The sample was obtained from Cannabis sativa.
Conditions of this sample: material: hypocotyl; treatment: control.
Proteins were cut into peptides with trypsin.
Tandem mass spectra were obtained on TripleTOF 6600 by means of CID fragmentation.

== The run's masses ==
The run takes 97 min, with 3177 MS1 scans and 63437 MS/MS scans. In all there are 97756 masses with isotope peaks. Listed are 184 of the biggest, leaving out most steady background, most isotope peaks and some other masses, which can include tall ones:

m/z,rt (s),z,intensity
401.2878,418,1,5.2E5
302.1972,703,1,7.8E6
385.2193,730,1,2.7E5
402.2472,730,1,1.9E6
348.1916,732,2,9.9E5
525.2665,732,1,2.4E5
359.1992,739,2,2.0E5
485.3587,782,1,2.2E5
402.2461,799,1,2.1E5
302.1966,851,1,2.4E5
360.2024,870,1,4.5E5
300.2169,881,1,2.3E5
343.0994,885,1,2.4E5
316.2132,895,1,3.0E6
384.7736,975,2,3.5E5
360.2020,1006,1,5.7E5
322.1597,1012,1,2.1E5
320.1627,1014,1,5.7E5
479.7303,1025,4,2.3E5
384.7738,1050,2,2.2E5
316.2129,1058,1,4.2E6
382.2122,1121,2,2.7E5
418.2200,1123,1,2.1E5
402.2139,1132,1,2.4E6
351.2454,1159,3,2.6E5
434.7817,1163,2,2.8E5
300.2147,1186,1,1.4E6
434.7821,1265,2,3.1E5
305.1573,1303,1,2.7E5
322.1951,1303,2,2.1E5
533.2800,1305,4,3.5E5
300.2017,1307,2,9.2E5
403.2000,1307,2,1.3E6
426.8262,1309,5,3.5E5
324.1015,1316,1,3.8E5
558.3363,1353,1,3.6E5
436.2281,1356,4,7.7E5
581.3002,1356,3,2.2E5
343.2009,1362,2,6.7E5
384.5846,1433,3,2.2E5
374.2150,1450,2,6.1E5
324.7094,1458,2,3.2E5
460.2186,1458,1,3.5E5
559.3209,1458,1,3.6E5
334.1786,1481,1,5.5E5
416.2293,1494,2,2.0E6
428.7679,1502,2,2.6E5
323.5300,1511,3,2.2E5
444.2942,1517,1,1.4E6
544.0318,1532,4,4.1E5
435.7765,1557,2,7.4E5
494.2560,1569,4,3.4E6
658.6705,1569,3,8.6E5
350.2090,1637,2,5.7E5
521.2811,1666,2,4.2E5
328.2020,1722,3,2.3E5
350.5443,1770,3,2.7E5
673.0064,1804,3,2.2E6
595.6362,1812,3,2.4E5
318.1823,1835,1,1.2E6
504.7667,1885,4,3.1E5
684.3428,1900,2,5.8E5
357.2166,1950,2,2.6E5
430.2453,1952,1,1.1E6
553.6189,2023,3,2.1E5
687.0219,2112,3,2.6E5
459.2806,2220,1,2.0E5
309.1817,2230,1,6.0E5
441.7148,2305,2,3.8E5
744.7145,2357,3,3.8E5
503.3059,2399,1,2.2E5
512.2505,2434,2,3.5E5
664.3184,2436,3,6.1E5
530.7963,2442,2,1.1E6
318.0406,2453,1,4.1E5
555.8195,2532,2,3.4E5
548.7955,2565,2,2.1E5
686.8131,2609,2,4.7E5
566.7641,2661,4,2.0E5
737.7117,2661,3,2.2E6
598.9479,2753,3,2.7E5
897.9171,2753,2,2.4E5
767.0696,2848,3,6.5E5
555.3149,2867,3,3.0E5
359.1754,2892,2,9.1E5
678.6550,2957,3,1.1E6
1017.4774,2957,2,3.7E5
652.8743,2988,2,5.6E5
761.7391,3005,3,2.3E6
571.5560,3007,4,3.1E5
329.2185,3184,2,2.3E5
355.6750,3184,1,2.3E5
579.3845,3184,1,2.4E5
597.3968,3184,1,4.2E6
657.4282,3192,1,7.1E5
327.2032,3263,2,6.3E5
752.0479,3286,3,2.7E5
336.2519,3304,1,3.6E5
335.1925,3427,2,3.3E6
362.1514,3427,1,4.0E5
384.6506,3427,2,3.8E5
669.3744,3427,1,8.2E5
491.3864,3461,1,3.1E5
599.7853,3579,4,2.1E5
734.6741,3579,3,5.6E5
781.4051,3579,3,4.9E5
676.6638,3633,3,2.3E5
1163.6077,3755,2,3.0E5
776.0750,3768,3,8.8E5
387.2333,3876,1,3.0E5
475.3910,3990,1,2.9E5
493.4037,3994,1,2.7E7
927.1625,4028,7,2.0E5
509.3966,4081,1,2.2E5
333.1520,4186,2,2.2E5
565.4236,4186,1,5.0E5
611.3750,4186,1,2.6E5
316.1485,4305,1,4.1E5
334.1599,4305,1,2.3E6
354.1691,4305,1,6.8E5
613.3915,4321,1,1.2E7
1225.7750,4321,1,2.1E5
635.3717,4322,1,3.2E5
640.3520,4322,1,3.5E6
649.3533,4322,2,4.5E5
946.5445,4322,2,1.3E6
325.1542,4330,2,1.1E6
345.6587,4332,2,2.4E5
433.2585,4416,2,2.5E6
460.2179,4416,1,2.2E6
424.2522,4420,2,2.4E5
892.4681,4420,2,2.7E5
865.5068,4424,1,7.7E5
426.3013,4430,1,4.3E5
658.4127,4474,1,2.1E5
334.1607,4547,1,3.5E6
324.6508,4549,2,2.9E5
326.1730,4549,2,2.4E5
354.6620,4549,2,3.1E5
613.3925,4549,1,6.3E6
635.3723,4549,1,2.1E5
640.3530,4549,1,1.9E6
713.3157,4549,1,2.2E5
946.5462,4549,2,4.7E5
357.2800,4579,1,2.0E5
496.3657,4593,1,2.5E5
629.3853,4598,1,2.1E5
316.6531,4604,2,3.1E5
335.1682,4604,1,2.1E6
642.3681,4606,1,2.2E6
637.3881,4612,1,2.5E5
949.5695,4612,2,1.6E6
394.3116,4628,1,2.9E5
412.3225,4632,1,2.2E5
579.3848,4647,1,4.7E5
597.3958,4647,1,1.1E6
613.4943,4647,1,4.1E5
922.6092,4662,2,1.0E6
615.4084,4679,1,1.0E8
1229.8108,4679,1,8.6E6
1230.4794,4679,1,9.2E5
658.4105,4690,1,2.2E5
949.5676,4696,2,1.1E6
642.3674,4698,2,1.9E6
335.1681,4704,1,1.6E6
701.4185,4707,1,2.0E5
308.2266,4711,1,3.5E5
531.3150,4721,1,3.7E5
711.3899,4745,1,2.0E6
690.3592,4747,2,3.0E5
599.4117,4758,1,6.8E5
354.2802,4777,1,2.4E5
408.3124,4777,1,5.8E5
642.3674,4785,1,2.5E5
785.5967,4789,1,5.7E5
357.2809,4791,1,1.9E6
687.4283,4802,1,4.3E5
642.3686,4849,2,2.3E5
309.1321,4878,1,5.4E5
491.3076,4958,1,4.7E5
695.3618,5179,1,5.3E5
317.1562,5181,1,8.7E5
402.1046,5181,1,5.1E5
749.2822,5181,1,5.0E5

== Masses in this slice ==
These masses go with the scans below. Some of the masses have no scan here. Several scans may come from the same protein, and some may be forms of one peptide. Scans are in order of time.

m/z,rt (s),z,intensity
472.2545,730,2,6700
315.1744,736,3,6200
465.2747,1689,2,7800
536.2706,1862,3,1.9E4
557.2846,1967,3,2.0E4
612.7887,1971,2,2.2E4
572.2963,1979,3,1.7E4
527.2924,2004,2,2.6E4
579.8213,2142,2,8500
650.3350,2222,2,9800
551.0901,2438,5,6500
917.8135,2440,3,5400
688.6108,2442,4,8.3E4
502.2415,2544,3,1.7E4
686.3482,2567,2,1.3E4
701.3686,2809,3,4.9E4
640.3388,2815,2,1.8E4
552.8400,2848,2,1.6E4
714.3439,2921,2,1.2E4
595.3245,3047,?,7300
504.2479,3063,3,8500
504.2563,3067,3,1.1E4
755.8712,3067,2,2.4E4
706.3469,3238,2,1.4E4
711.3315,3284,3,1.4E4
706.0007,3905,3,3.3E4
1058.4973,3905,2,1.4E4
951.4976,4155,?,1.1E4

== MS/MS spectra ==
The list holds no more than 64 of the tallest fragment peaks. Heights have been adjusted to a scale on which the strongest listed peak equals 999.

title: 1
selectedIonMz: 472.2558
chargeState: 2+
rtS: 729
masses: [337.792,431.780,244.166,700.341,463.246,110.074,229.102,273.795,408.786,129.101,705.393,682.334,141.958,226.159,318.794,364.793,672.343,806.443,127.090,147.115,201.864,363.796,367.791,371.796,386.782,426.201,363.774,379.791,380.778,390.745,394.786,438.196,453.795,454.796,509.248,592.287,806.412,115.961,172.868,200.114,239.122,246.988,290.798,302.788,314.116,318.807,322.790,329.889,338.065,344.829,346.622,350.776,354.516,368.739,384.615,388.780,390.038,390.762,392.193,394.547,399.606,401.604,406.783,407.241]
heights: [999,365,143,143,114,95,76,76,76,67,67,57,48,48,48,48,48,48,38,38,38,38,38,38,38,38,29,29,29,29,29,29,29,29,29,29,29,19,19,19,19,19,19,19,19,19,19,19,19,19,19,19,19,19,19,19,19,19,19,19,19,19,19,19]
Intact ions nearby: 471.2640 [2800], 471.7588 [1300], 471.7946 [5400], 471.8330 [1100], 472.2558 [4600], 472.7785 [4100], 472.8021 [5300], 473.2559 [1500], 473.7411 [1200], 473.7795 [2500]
Peptide matches:
- HTAQVYPK (confidence 90%)
Source protein: L-ascorbate oxidase homolog (LOC115712489, A0A803PF21)
Assigned peaks: y(2) = 244.166; b(6) = 700.341; precursor-18^2 = 463.246; imm(H) = 110.074; y(1)-18 = 129.101; y(6) = 705.393; b(6)-18 = 682.334; y(2)-18 = 226.159; a(6) = 672.343; y(7) = 806.443; y(1) = 147.115; b(4) = 438.196; b(2) = 239.122; y(3) = 407.241

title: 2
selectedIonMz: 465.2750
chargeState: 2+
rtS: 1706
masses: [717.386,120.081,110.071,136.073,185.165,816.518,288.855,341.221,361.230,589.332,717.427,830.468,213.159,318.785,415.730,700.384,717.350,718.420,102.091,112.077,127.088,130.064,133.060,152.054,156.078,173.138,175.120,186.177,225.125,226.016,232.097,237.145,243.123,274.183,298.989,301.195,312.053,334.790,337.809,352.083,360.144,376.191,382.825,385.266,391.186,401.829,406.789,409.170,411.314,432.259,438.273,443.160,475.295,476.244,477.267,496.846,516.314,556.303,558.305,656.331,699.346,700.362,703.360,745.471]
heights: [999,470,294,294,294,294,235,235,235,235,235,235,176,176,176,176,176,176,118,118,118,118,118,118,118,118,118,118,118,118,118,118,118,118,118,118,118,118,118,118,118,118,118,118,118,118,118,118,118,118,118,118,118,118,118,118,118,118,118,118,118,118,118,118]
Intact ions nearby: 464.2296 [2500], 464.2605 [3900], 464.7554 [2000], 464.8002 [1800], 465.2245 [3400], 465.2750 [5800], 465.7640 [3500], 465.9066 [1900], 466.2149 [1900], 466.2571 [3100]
Peptide matches:
- VLQLDSVR (confidence 95%)
Source protein: Trichome birefringence-like N-terminal domain-containing protein (F8388_025412, A0A7J6G0L6)
Assigned peaks: y(6) = 717.386; a(2) = 185.165; b(3) = 341.221; y(3) = 361.230; y(5) = 589.332; y(7) = 830.468; b(2) = 213.159; y(7)^2 = 415.730; y(1) = 175.120; y(2) = 274.183; y(4) = 476.244; y(6)-17 = 700.362

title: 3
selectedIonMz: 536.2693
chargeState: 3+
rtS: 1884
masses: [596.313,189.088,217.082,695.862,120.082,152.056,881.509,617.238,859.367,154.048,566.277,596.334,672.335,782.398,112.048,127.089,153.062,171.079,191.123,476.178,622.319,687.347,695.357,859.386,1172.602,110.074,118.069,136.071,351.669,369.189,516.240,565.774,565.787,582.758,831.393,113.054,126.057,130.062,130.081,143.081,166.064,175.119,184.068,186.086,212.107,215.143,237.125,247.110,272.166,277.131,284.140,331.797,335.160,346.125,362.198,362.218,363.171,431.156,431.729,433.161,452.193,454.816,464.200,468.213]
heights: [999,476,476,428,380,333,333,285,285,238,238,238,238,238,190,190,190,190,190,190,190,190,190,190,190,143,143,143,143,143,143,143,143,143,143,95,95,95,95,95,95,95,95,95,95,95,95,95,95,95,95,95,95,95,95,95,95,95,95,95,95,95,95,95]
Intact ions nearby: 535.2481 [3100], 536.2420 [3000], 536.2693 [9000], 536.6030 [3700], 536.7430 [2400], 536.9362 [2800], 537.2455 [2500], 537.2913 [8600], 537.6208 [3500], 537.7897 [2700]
Peptide matches:
- SEFAGSFVSVPHNTK (confidence 99%)
Source protein: Tyrosinase copper-binding domain-containing protein (F8388_000488, A0A7J6HFJ2)
Assigned peaks: y(5) = 596.313; a(2) = 189.088; b(2) = 217.082; y(13)^2 = 695.862; imm(F) = 120.082; y(8) = 881.509; y(7) = 782.398; y(12)^2 = 622.319; y(13)-17^2 = 687.347; y(6) = 695.357; y(11) = 1172.602; imm(H) = 110.074; y(1)-17 = 130.081; y(3) = 362.198

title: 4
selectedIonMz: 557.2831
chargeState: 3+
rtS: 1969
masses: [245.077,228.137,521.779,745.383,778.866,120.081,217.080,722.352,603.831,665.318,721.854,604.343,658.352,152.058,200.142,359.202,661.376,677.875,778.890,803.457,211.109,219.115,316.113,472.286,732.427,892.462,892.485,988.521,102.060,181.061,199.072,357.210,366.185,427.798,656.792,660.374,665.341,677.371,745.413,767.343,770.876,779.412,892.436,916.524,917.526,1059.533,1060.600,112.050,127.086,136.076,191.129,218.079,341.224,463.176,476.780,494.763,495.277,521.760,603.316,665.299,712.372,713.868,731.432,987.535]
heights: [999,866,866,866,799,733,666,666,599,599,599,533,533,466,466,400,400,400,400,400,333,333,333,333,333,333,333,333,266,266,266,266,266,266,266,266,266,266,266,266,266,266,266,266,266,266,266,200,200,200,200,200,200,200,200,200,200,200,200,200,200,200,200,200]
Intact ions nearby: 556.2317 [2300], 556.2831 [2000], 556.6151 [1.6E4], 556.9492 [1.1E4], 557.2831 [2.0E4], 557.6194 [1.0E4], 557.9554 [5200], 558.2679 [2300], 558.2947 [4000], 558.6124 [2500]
Peptide matches:
- INLGENHFSGEISPR (confidence 95%)
Source protein: Protein kinase domain-containing protein (F8388_000656, A0A7J6HDE9)
Assigned peaks: b(2) = 228.137; y(7) = 745.383; y(14)^2 = 778.866; imm(F) = 120.081; y(13)^2 iso1 = 722.352; y(12)^2 = 665.318; y(13)^2 = 721.854; y(6) = 658.352; a(2) = 200.142; y(3) = 359.202; b(2)-17 = 211.109; y(4) = 472.286; y(8) = 892.462; y(12)-17^2 = 656.792; b(3) = 341.224

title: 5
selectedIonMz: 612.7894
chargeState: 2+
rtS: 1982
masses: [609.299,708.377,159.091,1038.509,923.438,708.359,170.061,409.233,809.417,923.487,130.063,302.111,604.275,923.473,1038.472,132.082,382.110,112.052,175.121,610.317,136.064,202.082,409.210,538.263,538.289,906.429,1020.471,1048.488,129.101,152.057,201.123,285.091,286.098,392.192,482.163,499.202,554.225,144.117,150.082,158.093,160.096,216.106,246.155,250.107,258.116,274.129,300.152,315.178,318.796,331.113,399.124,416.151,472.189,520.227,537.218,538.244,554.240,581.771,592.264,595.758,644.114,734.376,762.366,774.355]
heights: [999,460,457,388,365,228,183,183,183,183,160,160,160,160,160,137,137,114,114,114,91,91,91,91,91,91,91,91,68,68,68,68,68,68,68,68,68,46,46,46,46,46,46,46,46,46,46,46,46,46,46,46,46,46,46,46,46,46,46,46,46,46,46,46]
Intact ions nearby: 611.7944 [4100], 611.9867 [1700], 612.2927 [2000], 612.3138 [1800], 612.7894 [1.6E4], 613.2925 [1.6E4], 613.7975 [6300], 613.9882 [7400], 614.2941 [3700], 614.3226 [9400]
Peptide matches:
- WDNTVAEYAR (confidence 99%)
Source protein: SCP domain-containing protein (G4B88_006669, A0A7J6GGT1)
Assigned peaks: y(5) = 609.299; imm(W) = 159.091; y(6) = 708.359; y(7) = 809.417; b(2) = 302.111; precursor-17^2 = 604.275; y(8) = 923.473; y(9) = 1038.472; y(1) = 175.121; y(3) = 409.210; y(4) = 538.263; y(8)-17 = 906.429; y(9)-18 = 1020.471; int. TV = 201.123; y(3)-17 = 392.192; b(4)-18 = 499.202; y(1)-17 = 158.093; imm(W) iso1 = 160.096; y(2) = 246.155; a(2) = 274.129; int. VAE = 300.152; b(3)-17 = 399.124; b(3) = 416.151; y(5)-17 = 592.264

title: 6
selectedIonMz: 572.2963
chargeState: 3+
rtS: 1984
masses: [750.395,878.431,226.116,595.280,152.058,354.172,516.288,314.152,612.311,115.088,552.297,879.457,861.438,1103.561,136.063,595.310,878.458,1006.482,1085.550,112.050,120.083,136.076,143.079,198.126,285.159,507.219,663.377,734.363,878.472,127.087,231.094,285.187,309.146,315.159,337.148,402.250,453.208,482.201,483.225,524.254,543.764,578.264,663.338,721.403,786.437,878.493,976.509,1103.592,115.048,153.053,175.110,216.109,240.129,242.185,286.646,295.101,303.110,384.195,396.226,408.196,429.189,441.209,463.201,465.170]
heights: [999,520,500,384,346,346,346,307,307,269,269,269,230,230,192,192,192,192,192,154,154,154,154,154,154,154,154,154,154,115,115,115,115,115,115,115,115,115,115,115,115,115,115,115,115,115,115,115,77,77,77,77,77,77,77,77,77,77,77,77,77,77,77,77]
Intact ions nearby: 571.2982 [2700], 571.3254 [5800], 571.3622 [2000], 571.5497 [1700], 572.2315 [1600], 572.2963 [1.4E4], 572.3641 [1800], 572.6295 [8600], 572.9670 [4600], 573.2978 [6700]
Peptide matches:
- AAANNGIPQQSFNLNR (confidence 99%)
Source protein: Peroxidase (A0A803NSN1)
Assigned peaks: y(6) = 750.395; b(7)-17 = 595.280; y(4) = 516.288; b(7) = 612.311; a(2) = 115.088; y(9)^2 = 552.297; y(7)-17 = 861.438; y(9) = 1103.561; y(7) = 878.458; y(8) = 1006.482; y(9)-18 = 1085.550; imm(F) = 120.083; b(2) = 143.079; int. NGI = 285.159; y(5) = 663.377; y(3) = 402.250; b(6)-17 = 482.201; y(9)-17^2 = 543.764; int. GIPQ = 396.226; int. PQQS = 441.209

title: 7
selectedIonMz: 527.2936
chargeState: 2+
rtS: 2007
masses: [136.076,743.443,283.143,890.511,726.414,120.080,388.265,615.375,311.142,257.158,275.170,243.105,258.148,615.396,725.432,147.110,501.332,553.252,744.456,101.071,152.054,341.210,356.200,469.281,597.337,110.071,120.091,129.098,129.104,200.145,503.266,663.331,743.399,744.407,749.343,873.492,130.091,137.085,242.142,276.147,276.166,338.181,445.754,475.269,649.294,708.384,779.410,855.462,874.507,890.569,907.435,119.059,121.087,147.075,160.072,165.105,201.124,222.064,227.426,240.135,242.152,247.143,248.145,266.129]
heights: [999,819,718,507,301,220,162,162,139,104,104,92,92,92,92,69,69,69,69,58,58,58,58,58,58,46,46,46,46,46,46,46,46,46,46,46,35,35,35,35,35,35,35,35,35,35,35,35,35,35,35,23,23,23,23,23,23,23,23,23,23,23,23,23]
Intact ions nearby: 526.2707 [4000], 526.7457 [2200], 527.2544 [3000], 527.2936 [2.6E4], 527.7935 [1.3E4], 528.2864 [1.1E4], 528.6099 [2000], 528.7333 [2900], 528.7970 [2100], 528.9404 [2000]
Peptide matches:
- YFQNLIQK (confidence 99%)
Source protein: Peroxidase (A0A803NSN1)
Assigned peaks: imm(Y) = 136.076; y(6) = 743.443; a(2) = 283.143; y(7) = 890.511; y(6)-17 = 726.414; imm(F) = 120.080; y(3) = 388.265; y(5) = 615.375; b(2) = 311.142; y(2)-18 = 257.158; y(2) = 275.170; int. QN = 243.105; y(2)-17 = 258.148; y(1) = 147.110; y(4) = 501.332; b(4) = 553.252; y(6) iso1 = 744.456; imm(Q) = 101.071; int. QNLI = 469.281; y(1)-18 = 129.104; int. FQNL = 503.266; y(7)-17 = 873.492; y(1)-17 = 130.091; y(7)^2 = 445.754; b(5)-17 = 649.294; b(6) = 779.410; y(7)-17 iso1 = 874.507; b(7) = 907.435; int. IQ = 242.152

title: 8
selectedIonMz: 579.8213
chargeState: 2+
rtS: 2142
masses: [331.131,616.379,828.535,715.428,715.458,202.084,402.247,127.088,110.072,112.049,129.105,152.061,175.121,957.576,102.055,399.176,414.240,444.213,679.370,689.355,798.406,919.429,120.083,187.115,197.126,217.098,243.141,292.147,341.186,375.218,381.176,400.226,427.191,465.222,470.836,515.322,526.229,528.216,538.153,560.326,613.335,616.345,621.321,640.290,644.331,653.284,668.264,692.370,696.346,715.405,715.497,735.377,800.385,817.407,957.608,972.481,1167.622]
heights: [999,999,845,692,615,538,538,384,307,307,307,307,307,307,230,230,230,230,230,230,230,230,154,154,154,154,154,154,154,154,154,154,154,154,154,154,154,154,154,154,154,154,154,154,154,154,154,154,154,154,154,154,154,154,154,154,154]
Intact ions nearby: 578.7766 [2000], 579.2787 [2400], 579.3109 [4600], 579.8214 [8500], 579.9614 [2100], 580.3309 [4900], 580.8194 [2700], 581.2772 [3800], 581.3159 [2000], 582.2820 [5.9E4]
Peptide matches:
- SNEIVTIGGIR (confidence 90%)
Source protein: Tyrosinase copper-binding domain-containing protein (F8388_000488, A0A7J6HFJ2)
Assigned peaks: b(3) = 331.131; y(6) = 616.379; y(8) = 828.535; y(7) = 715.458; b(2) = 202.084; y(4) = 402.247; y(1) = 175.121; y(9) = 957.576; imm(E) = 102.055; b(4) = 444.213; b(4)-17 = 427.191; y(5) = 515.322; b(6) = 644.331

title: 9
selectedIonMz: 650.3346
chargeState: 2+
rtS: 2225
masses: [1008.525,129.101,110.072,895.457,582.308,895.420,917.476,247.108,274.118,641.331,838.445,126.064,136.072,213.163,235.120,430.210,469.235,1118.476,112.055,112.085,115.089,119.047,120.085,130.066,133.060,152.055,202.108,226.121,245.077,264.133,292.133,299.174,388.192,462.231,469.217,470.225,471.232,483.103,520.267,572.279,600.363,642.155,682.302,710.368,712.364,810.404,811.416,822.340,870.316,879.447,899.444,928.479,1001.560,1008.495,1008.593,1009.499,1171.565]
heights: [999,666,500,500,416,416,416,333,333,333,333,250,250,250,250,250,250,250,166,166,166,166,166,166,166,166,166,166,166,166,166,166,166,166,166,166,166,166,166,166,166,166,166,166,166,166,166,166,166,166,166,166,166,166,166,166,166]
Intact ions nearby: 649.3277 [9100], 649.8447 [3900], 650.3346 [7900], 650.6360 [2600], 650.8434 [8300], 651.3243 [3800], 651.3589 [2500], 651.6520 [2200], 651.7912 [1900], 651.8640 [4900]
Peptide matches:
- QYLGQQLYMR (confidence 99%)
Source protein: L-ascorbate oxidase homolog (LOC115712489, A0A803PF21)
Assigned peaks: y(8) = 1008.525; y(7) = 895.457; y(4) = 582.308; b(2)-18 = 274.118; precursor-18^2 = 641.331; y(6) = 838.445; imm(R-17) = 112.085; a(2) = 264.133; b(2) = 292.133; int. LGQ = 299.174; b(3)-17 = 388.192; b(4) = 462.231; y(3) = 469.217; b(5)-18 = 572.279; y(5) = 710.368; y(9) = 1171.565

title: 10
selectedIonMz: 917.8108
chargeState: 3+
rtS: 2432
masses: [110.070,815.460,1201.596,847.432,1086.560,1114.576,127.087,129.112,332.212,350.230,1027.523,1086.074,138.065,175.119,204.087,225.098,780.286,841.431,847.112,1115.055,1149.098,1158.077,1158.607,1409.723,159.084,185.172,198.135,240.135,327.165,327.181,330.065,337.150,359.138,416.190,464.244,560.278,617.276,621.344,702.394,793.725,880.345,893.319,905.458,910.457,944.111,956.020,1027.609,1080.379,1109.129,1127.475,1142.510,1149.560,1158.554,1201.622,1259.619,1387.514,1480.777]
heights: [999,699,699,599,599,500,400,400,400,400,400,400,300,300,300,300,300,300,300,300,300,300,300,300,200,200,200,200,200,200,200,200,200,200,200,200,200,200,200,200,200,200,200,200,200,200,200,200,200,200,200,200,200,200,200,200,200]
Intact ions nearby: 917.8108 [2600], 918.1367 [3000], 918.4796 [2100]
Peptide matches:
- LVHSSGPYGENIAWGRPDLSGVNAVR (confidence 90%)
Source protein: SCP domain-containing protein (G4B88_006669, A0A7J6GGT1)
Assigned peaks: imm(H) = 110.070; y(8) = 815.460; y(23)^2 = 1201.596; y(20)^2 iso1 = 1086.560; y(21)^2 = 1114.576; imm(R) = 129.112; b(3)-18 = 332.212; b(3) = 350.230; b(10) = 1027.523; y(20)^2 = 1086.074; y(1) = 175.119; int. HS = 225.098; b(8) = 841.431; y(22)-18^2 = 1149.098; y(22)^2 = 1158.077; y(13)-17 = 1409.723; a(2) = 185.172; y(7) = 702.394; y(18)^2 = 956.020; y(22)-17^2 = 1149.560; y(14)-17 = 1480.777

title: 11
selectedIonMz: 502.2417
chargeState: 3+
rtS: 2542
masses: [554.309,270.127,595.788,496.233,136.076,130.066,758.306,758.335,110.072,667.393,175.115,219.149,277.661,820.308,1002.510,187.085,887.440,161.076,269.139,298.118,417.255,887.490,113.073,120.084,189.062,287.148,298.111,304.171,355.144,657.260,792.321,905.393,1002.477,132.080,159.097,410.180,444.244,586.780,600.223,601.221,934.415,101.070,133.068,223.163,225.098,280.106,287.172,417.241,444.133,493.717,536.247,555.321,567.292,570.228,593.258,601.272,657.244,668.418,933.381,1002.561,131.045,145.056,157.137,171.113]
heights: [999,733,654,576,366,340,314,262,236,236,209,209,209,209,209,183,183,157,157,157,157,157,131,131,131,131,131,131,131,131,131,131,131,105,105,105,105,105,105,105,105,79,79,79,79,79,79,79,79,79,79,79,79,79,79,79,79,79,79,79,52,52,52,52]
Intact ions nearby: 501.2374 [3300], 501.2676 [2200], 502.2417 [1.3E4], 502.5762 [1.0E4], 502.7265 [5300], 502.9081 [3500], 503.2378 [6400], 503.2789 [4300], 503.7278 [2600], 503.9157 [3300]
Peptide matches:
- QWGMDGYIHIER (confidence 99%)
Source protein: Uncharacterized protein (G4B88_029125, A0A7J6F0M5)
Assigned peaks: y(4) = 554.309; y(10)^2 = 595.788; precursor-18^3 = 496.233; imm(Y) = 136.076; imm(H) = 110.072; y(5) = 667.393; y(1) = 175.115; y(4)^2 = 277.661; b(7)-18 = 820.308; y(8) = 1002.510; y(4)-17^2 = 269.139; b(2)-17 = 298.118; y(7) = 887.490; a(2) = 287.148; y(2) = 304.171; b(3)-17 = 355.144; b(11)-17^2 = 657.260; y(7)^2 = 444.244; y(10)-18^2 = 586.780; b(5)-18 = 600.223; b(5)-17 = 601.221; b(8)-17 = 934.415; a(1) = 101.070; y(3) = 417.241; y(4) iso1 = 555.321; y(9)^2 = 567.292; b(10)^2 = 601.272; b(6)-18 = 657.244; b(8)-18 = 933.381

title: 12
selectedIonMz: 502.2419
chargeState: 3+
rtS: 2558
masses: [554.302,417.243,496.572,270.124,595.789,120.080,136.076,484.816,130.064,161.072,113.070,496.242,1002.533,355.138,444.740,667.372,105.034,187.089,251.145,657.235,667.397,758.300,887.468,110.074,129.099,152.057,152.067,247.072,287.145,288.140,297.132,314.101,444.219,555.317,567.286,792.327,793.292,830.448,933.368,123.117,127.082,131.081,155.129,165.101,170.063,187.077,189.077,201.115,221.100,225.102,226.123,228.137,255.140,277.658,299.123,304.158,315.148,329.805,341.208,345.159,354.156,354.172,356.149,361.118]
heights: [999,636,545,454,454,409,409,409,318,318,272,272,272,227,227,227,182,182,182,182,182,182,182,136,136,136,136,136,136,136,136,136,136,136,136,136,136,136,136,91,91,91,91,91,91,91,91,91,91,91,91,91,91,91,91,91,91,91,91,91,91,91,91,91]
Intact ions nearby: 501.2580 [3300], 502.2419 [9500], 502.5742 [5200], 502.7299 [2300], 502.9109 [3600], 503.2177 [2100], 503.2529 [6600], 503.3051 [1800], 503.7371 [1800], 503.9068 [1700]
Same precursor as scan 11 and at about the same time. The peaks in common include scan 11's y(3), y(4), y(4)^2, y(5), y(9)^2 and y(10)^2.
Peptide matches:
- QWGMDGYIHIER (confidence 99%)
Source protein: Uncharacterized protein (G4B88_029125, A0A7J6F0M5)
Assigned peaks: y(4) = 554.302; y(3) = 417.243; precursor-17^3 = 496.572; y(10)^2 = 595.789; imm(Y) = 136.076; precursor-18^3 = 496.242; y(8) = 1002.533; b(3)-17 = 355.138; b(6)-18 = 657.235; y(5) = 667.397; y(7) = 887.468; imm(H) = 110.074; int. MD = 247.072; a(2) = 287.145; b(2)-18 = 297.132; y(9)^2 = 567.286; y(6) = 830.448; b(8)-18 = 933.368; y(4)^2 = 277.658; y(2) = 304.158; b(2) = 315.148; b(3)-18 = 354.156; int. GMDG = 361.118

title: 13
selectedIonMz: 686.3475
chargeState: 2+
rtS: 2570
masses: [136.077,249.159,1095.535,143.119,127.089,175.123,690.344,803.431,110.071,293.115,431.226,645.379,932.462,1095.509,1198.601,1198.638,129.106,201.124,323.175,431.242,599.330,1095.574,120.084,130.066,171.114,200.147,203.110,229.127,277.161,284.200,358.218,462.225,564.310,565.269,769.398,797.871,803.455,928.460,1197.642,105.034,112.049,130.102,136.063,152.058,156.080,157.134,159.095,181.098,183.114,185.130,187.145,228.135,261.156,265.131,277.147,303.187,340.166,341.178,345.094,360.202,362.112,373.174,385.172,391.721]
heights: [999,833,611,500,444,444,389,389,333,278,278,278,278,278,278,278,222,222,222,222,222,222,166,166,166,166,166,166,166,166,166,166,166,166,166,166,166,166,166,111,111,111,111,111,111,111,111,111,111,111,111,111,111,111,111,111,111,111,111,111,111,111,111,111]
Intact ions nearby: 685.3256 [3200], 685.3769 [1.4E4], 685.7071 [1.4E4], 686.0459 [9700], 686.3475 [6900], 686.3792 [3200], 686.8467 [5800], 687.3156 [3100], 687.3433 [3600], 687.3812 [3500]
Peptide matches:
- YLYELDLSNNK (confidence 99%)
Source protein: Uncharacterized protein (G4B88_022260, A0A7J6EE95)
Assigned peaks: imm(Y) = 136.077; a(2) = 249.159; y(9) = 1095.535; y(6) = 690.344; y(7) = 803.431; y(8) = 932.462; b(2) = 277.161; y(4) = 462.225; y(2) = 261.156

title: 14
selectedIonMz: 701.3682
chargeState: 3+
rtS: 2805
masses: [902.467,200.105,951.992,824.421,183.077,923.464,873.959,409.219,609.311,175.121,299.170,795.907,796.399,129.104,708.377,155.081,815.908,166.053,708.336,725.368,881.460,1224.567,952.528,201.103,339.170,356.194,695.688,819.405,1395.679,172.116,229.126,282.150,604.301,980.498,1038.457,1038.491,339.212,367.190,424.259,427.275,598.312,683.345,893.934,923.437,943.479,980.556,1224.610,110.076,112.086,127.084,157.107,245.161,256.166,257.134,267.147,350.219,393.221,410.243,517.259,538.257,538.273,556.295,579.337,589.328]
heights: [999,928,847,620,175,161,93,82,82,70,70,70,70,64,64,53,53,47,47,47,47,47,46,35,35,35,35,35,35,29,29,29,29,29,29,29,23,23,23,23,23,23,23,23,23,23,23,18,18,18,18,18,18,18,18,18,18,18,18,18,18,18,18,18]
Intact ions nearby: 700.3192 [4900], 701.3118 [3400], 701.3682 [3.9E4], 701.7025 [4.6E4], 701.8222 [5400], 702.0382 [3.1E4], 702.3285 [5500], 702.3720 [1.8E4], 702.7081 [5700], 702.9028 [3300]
Relative to scan 5, this peptide measures about 877.52 Da heavier. The peaks in common include scan 5's y(1), y(3), y(4), y(8) and y(9).
Peptide matches:
- AQVGVGPIRWDNTVAEYAR (confidence 99%)
Source protein: a variant or close relative of SCP domain-containing protein (G4B88_006669, A0A7J6GGT1)
Assigned peaks: y(16)^2 = 902.467; b(2) = 200.105; y(17)^2 = 951.992; y(14)^2 = 824.421; b(2)-17 = 183.077; y(8) = 923.464; y(15)^2 = 873.959; y(3) = 409.219; y(1) = 175.121; b(3) = 299.170; y(13)^2 = 795.907; y(13)^2 iso1 = 796.399; y(6) = 708.377; int. GP = 155.081; y(14)-17^2 = 815.908; y(10) = 1224.567; b(4)-17 = 339.170; b(4) = 356.194; precursor-17^3 = 695.688; y(2)-17 = 229.126; b(3)-17 = 282.150; y(9) = 1038.491; y(16)-17^2 = 893.934; y(17)-17^2 = 943.479; imm(R-17) = 112.086; int. GP-28 = 127.084; y(1)-18 = 157.107; int. VGV = 256.166; y(4) = 538.257

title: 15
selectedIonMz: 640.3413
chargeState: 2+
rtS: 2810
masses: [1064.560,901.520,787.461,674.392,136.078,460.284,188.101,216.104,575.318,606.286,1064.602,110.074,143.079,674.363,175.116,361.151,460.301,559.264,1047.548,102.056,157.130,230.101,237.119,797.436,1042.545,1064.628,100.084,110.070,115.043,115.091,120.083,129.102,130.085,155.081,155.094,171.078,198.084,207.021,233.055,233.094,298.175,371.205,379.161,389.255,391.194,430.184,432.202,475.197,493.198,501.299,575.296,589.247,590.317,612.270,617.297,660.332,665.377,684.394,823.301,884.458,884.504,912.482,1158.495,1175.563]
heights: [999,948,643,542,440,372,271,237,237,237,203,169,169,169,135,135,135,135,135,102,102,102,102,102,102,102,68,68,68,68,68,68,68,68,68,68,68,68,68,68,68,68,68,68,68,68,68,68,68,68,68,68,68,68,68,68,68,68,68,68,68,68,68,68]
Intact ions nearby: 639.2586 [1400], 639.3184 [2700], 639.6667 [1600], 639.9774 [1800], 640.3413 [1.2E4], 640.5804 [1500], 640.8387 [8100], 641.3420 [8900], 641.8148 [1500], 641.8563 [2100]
Peptide matches:
- NTYNLVDALTR (confidence 99%)
Source protein: L-ascorbate oxidase homolog (LOC115712489, A0A803PF21)
Assigned peaks: y(9) = 1064.560; y(8) = 901.520; y(7) = 787.461; y(6) = 674.392; imm(Y) = 136.078; y(4) = 460.284; a(2) = 188.101; b(2) = 216.104; y(5) = 575.318; b(5) = 606.286; y(1) = 175.116; b(3)-18 = 361.151; y(9)-17 = 1047.548; b(2)-18 = 198.084; b(3) = 379.161; y(3) = 389.255; int. YNL = 391.194; b(4)-18 = 475.197; b(4) = 493.198; b(5)-17 = 589.247; y(8)-17 = 884.504

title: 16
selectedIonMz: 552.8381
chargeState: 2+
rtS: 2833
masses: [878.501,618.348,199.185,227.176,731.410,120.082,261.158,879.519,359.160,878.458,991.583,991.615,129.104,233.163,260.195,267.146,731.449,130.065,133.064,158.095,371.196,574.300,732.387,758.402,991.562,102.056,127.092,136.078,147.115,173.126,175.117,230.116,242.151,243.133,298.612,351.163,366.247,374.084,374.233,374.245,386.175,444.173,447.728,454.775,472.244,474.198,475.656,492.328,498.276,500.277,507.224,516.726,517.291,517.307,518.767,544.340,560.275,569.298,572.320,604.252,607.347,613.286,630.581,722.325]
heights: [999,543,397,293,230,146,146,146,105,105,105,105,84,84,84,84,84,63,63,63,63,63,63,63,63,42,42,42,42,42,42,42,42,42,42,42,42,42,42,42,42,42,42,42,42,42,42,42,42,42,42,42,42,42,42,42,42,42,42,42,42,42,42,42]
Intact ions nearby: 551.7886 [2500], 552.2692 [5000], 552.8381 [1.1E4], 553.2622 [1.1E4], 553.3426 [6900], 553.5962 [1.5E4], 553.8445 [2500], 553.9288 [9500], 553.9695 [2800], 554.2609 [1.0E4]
Peptide matches:
- ILFITQELK (confidence 99%)
Source protein: Uncharacterized protein (G4B88_022260, A0A7J6EE95)
Assigned peaks: y(7) = 878.501; y(5) = 618.348; a(2) = 199.185; b(2) = 227.176; imm(F) = 120.082; int. LF = 261.158; y(7) iso1 = 879.519; int. TQE = 359.160; y(8) = 991.583; y(1)-18 = 129.104; int. LF-28 = 233.163; y(2) = 260.195; int. QEL = 371.196; imm(E) = 102.056; y(1) = 147.115; int. TQ = 230.116; int. EL = 243.133; b(3) = 374.245; int. ITQE = 472.244; y(4)-17 = 500.277

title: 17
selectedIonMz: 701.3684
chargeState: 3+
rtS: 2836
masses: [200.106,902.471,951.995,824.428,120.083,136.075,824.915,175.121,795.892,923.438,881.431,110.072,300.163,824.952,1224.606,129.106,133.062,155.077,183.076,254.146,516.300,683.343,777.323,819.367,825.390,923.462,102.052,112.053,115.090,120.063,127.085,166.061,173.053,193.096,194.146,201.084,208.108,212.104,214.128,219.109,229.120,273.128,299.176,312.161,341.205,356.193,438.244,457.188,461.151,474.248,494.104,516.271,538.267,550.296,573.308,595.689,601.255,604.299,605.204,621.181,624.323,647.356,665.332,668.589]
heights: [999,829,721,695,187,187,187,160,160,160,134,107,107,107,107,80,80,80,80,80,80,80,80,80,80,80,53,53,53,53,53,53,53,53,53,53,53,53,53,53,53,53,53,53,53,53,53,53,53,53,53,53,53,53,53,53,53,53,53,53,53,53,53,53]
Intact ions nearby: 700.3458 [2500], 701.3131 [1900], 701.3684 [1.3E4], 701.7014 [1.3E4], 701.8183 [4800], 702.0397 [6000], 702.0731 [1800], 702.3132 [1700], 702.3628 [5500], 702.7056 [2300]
The same precursor as scan 14. The peaks in common include scan 14's b(4), y(1), y(4), y(8), y(13)^2, y(14)^2, y(16)^2 and y(17)^2.
Peptide matches:
- AQVGVGPIRWDNTVAEYAR (confidence 99%)
Source protein: a variant or close relative of SCP domain-containing protein (G4B88_006669, A0A7J6GGT1)
Assigned peaks: b(2) = 200.106; y(16)^2 = 902.471; y(17)^2 = 951.995; y(14)^2 = 824.428; imm(Y) = 136.075; y(1) = 175.121; y(13)^2 = 795.892; int. VAE = 300.163; y(10) = 1224.606; b(2)-17 = 183.076; y(8) = 923.462; b(3) = 299.176; b(4) = 356.193; b(5)-17 = 438.244; y(4) = 538.267; y(10)-17^2 = 604.299; b(12)^2 = 647.356

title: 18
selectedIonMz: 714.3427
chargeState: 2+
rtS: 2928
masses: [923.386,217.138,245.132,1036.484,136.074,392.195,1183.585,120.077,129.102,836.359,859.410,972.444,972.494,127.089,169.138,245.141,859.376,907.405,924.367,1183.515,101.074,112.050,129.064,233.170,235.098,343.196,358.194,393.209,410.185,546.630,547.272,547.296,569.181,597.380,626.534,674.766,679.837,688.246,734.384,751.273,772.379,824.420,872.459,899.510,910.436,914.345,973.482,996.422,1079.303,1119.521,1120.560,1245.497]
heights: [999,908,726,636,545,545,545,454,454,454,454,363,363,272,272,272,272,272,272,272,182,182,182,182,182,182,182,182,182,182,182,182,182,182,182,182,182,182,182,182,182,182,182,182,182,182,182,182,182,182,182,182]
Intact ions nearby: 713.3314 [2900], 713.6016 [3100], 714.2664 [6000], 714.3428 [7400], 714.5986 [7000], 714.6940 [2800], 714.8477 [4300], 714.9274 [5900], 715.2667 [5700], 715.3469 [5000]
Peptide matches:
- IMFLSTYYSM(+15.99)R (confidence 90%)
Source protein: DUF642 domain-containing protein (A0AB40EC82)
Assigned peaks: y(7) = 923.386; a(2) = 217.138; b(2) = 245.132; y(8) = 1036.484; imm(Y) = 136.074; b(3) = 392.195; y(6) = 836.359; y(9) = 1183.515; y(6)-17^2 = 410.185

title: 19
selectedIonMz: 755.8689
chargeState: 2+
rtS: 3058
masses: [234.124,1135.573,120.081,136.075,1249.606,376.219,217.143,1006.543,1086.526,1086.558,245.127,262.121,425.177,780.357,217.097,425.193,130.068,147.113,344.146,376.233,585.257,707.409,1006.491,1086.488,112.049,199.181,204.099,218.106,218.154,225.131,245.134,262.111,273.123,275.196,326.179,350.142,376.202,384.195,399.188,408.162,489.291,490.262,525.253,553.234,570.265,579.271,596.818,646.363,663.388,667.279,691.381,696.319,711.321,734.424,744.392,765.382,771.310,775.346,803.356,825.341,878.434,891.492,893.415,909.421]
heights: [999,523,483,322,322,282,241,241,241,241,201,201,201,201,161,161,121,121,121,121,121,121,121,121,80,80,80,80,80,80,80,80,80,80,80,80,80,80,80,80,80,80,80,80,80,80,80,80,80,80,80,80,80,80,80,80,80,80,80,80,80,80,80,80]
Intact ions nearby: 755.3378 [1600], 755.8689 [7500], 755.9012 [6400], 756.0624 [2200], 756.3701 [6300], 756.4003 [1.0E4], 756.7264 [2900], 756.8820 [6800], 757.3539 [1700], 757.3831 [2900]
Peptide matches:
- NFYTYDAFISAAK (confidence 99%)
Source protein: Chitin-binding type-1 domain-containing protein (A0A803RC93)
Assigned peaks: a(2) = 234.124; imm(F) = 120.081; imm(Y) = 136.075; y(11) = 1249.606; y(4) = 376.219; y(10) = 1086.558; b(2) = 262.121; b(3) = 425.177; y(1) = 147.113; y(7) = 707.409; y(2) = 218.154; b(3)-17 = 408.162; y(5) = 489.291

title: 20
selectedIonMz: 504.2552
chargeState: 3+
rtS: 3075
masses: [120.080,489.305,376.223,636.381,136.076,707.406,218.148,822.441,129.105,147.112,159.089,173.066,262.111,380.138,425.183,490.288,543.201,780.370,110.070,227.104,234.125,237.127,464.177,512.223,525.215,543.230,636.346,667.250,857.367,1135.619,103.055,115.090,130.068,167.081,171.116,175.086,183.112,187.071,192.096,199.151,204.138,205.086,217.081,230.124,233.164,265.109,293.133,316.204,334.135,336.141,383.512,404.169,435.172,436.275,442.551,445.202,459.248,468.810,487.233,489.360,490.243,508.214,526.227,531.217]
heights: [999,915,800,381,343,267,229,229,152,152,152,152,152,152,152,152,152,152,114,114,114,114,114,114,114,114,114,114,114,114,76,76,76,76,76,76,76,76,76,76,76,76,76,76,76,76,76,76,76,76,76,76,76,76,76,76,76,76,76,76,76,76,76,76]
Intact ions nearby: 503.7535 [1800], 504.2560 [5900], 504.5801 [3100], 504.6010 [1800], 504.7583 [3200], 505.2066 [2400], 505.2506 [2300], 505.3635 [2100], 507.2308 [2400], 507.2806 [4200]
The same neutral mass as scan 19, at another charge and at about the same time. Recurring here: that scan's b(3), y(1), y(2), y(4) and y(7).
Peptide matches:
- NFYTYDAFISAAK (confidence 90%)
Source protein: Chitin-binding type-1 domain-containing protein (A0A803RC93)
Assigned peaks: imm(F) = 120.080; y(5) = 489.305; y(4) = 376.223; y(6) = 636.381; imm(Y) = 136.076; y(7) = 707.406; y(2) = 218.148; y(8) = 822.441; y(1)-18 = 129.105; y(1) = 147.112; b(2) = 262.111; b(3) = 425.183; int. YTYD = 543.201; a(2) = 234.125; b(7)-18 = 857.367; int. DA = 187.071; int. DAF = 334.135; b(4)-18 = 508.214; b(4) = 526.227

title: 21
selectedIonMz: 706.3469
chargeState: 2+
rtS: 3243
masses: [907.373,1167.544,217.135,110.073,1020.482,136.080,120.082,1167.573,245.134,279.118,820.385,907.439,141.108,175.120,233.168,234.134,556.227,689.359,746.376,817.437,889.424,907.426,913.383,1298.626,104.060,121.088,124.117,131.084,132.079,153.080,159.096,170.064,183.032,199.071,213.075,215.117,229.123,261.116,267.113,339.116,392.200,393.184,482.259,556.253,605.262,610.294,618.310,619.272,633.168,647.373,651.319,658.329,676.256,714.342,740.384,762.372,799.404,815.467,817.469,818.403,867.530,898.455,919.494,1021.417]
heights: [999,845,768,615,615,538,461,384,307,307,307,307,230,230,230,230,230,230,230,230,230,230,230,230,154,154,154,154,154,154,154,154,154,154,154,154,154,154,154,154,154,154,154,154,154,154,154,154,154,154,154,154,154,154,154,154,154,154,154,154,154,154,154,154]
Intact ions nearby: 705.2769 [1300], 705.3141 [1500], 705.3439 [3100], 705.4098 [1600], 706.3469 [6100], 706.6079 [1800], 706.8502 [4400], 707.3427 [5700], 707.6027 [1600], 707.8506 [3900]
Relative to scan 18, the neutral mass is about 15.99 Da lighter. The peaks in common include scan 18's b(2) and b(3). Moved by the same mass: that scan's y(6) to 820.385, y(8) to 1020.482, y(9) to 1167.544.
Peptide matches:
- IMFLSTYYSMR (confidence 99%)
Source protein: DUF642 domain-containing protein (A0AB40EC82)
Assigned peaks: y(7) = 907.373; y(9) = 1167.544; a(2) = 217.135; y(8) = 1020.482; imm(F) = 120.082; b(2) = 245.134; y(6) = 820.385; y(1) = 175.120; y(10) = 1298.626; b(3) = 392.200; y(3) = 393.184; y(4) = 556.253

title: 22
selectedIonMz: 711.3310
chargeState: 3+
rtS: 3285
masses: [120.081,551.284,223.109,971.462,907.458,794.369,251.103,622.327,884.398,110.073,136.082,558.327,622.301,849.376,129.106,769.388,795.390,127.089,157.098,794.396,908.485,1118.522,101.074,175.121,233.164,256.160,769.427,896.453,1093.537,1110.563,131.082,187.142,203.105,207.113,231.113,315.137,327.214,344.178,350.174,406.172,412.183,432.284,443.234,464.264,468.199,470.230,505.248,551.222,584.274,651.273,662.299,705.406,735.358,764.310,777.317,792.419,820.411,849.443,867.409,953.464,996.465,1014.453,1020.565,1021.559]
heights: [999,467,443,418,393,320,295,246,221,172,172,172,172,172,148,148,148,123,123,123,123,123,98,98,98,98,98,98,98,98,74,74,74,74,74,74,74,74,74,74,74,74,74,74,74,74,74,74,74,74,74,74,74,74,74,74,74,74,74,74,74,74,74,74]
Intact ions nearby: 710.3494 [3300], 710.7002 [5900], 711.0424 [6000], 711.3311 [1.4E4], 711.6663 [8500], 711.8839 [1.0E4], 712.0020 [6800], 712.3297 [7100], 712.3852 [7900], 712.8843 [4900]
Peptide matches:
- SYVNSQTSFFSDFASAM(+15.99)VK (confidence 99%)
Source protein: Peroxidase (A0A803NSN1)
Assigned peaks: imm(F) = 120.081; y(5) = 551.284; a(2) = 223.109; y(9) = 971.462; y(9)-64 = 907.458; b(2) = 251.103; y(6) = 622.327; y(8) = 884.398; y(6)-64 = 558.327; b(8)-18 = 849.376; y(1)-18 = 129.106; y(7) = 769.388; y(10) = 1118.522; imm(Q) = 101.074; b(3) = 350.174; y(4) = 464.264; b(6)-17 = 662.299; y(8)-64 = 820.411; b(8) = 867.409; y(9)-18 = 953.464; b(9)-18 = 996.465; b(9) = 1014.453

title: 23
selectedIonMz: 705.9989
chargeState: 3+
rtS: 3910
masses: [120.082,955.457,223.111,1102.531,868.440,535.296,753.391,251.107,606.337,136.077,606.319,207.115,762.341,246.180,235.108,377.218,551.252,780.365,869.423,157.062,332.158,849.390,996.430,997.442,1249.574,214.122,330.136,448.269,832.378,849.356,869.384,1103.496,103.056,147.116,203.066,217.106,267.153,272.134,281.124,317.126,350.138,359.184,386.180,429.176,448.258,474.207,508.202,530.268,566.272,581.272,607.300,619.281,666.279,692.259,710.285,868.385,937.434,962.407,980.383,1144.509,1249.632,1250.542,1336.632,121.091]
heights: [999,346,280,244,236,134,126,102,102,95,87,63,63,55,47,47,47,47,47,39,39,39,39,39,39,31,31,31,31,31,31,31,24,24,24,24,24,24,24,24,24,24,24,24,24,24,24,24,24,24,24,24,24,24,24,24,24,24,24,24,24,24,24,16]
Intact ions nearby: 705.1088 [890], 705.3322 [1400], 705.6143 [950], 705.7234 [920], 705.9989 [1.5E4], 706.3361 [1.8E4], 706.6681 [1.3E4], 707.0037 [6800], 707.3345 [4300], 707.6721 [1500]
Relative to scan 22, this peptide measures about 16.00 Da lighter. Shared peaks include that scan's b(2). Shifted by that mass: that scan's y(4) to 448.258, y(5) to 535.296, y(6) to 606.337, y(7) to 753.391, y(9) to 955.457.
Peptide matches:
- SYVNSQTSFFSDFASAMVK (confidence 99%)
Source protein: Peroxidase (A0A803NSN1)
Assigned peaks: imm(F) = 120.082; y(9) = 955.457; a(2) = 223.111; y(10) = 1102.531; y(8) = 868.440; y(5) = 535.296; y(7) = 753.391; b(2) = 251.107; y(6) = 606.337; imm(Y) = 136.077; int. SF-28 = 207.115; b(7)-18 = 762.341; y(2) = 246.180; int. SF = 235.108; y(3) = 377.218; b(5) = 551.252; b(7) = 780.365; b(3)-18 = 332.158; b(8)-18 = 849.390; b(9)-18 = 996.430; b(9)-17 = 997.442; y(11) = 1249.574; int. VN = 214.122; y(1) = 147.116; int. SD = 203.066; int. FSD = 350.138; y(4) = 448.258; y(9)-18 = 937.434; b(10)-17 = 1144.509; y(12) = 1336.632

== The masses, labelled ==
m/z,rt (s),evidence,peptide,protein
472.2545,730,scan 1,HTAQVYPK,L-ascorbate oxidase homolog (A0A803PF21)
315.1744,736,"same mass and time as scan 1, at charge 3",HTAQVYPK,L-ascorbate oxidase homolog (A0A803PF21)
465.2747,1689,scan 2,VLQLDSVR,Trichome birefringence-like N-terminal domain-containing protein (A0A7J6G0L6)
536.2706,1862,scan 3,SEFAGSFVSVPHNTK,Tyrosinase copper-binding domain-containing protein (A0A7J6HFJ2)
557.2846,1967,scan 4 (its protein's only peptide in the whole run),INLGENHFSGEISPR,Protein kinase domain-containing protein (A0A7J6HDE9) (rests on one peptide)
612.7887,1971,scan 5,WDNTVAEYAR,SCP domain-containing protein (A0A7J6GGT1)
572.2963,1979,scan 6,AAANNGIPQQSFNLNR,Peroxidase (A0A803NSN1)
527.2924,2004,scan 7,YFQNLIQK,Peroxidase (A0A803NSN1)
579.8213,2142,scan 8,SNEIVTIGGIR,Tyrosinase copper-binding domain-containing protein (A0A7J6HFJ2)
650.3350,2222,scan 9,QYLGQQLYMR,L-ascorbate oxidase homolog (A0A803PF21)
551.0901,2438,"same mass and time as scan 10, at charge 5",LVHSSGPYGENIAWGRPDLSGVNAVR,SCP domain-containing protein (A0A7J6GGT1)
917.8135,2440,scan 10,LVHSSGPYGENIAWGRPDLSGVNAVR,SCP domain-containing protein (A0A7J6GGT1)
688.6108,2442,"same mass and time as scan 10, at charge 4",LVHSSGPYGENIAWGRPDLSGVNAVR,SCP domain-containing protein (A0A7J6GGT1)
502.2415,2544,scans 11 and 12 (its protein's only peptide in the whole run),QWGMDGYIHIER,Uncharacterized protein (A0A7J6F0M5) (rests on one peptide)
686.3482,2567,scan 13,YLYELDLSNNK,Uncharacterized protein (A0A7J6EE95)
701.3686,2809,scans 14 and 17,AQVGVGPIRWDNTVAEYAR,a variant or close relative of SCP domain-containing protein (A0A7J6GGT1)
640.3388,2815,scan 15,NTYNLVDALTR,L-ascorbate oxidase homolog (A0A803PF21)
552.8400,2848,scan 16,ILFITQELK,Uncharacterized protein (A0A7J6EE95)
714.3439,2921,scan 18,IMFLSTYYSM(+15.99)R,DUF642 domain-containing protein (A0AB40EC82)
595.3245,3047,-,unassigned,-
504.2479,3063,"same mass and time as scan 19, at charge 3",NFYTYDAFISAAK,Chitin-binding type-1 domain-containing protein (A0A803RC93)
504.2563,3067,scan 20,NFYTYDAFISAAK,Chitin-binding type-1 domain-containing protein (A0A803RC93)
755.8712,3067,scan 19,NFYTYDAFISAAK,Chitin-binding type-1 domain-containing protein (A0A803RC93)
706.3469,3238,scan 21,IMFLSTYYSMR,DUF642 domain-containing protein (A0AB40EC82)
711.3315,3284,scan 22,SYVNSQTSFFSDFASAM(+15.99)VK,Peroxidase (A0A803NSN1)
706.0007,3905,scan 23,SYVNSQTSFFSDFASAMVK,Peroxidase (A0A803NSN1)
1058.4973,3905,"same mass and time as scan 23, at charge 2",SYVNSQTSFFSDFASAMVK,Peroxidase (A0A803NSN1)
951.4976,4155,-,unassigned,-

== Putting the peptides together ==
- Scans 1, 9 and 15: 3 peptides of L-ascorbate oxidase homolog (LOC115712489, A0A803PF21). These scans cover residues 460-478 and 503-512 of its 541 residues.
- Scans 3 and 8: 2 peptides of Tyrosinase copper-binding domain-containing protein (F8388_000488, A0A7J6HFJ2). These scans cover residues 547-561 and 597-607 of its 612 residues.
- Scans 5, 10, 14 and 17: 3 peptides of SCP domain-containing protein (G4B88_006669, A0A7J6GGT1) or of its close relatives.
- Scans 6, 7, 22 and 23: 3 peptides of Peroxidase (A0A803NSN1). These scans cover residues 151-166, 246-253 and 275-293 of its 315 residues.
- Scans 13 and 16: 2 peptides of Uncharacterized protein (G4B88_022260, A0A7J6EE95). These scans cover residues 79-87 and 175-185 of its 449 residues.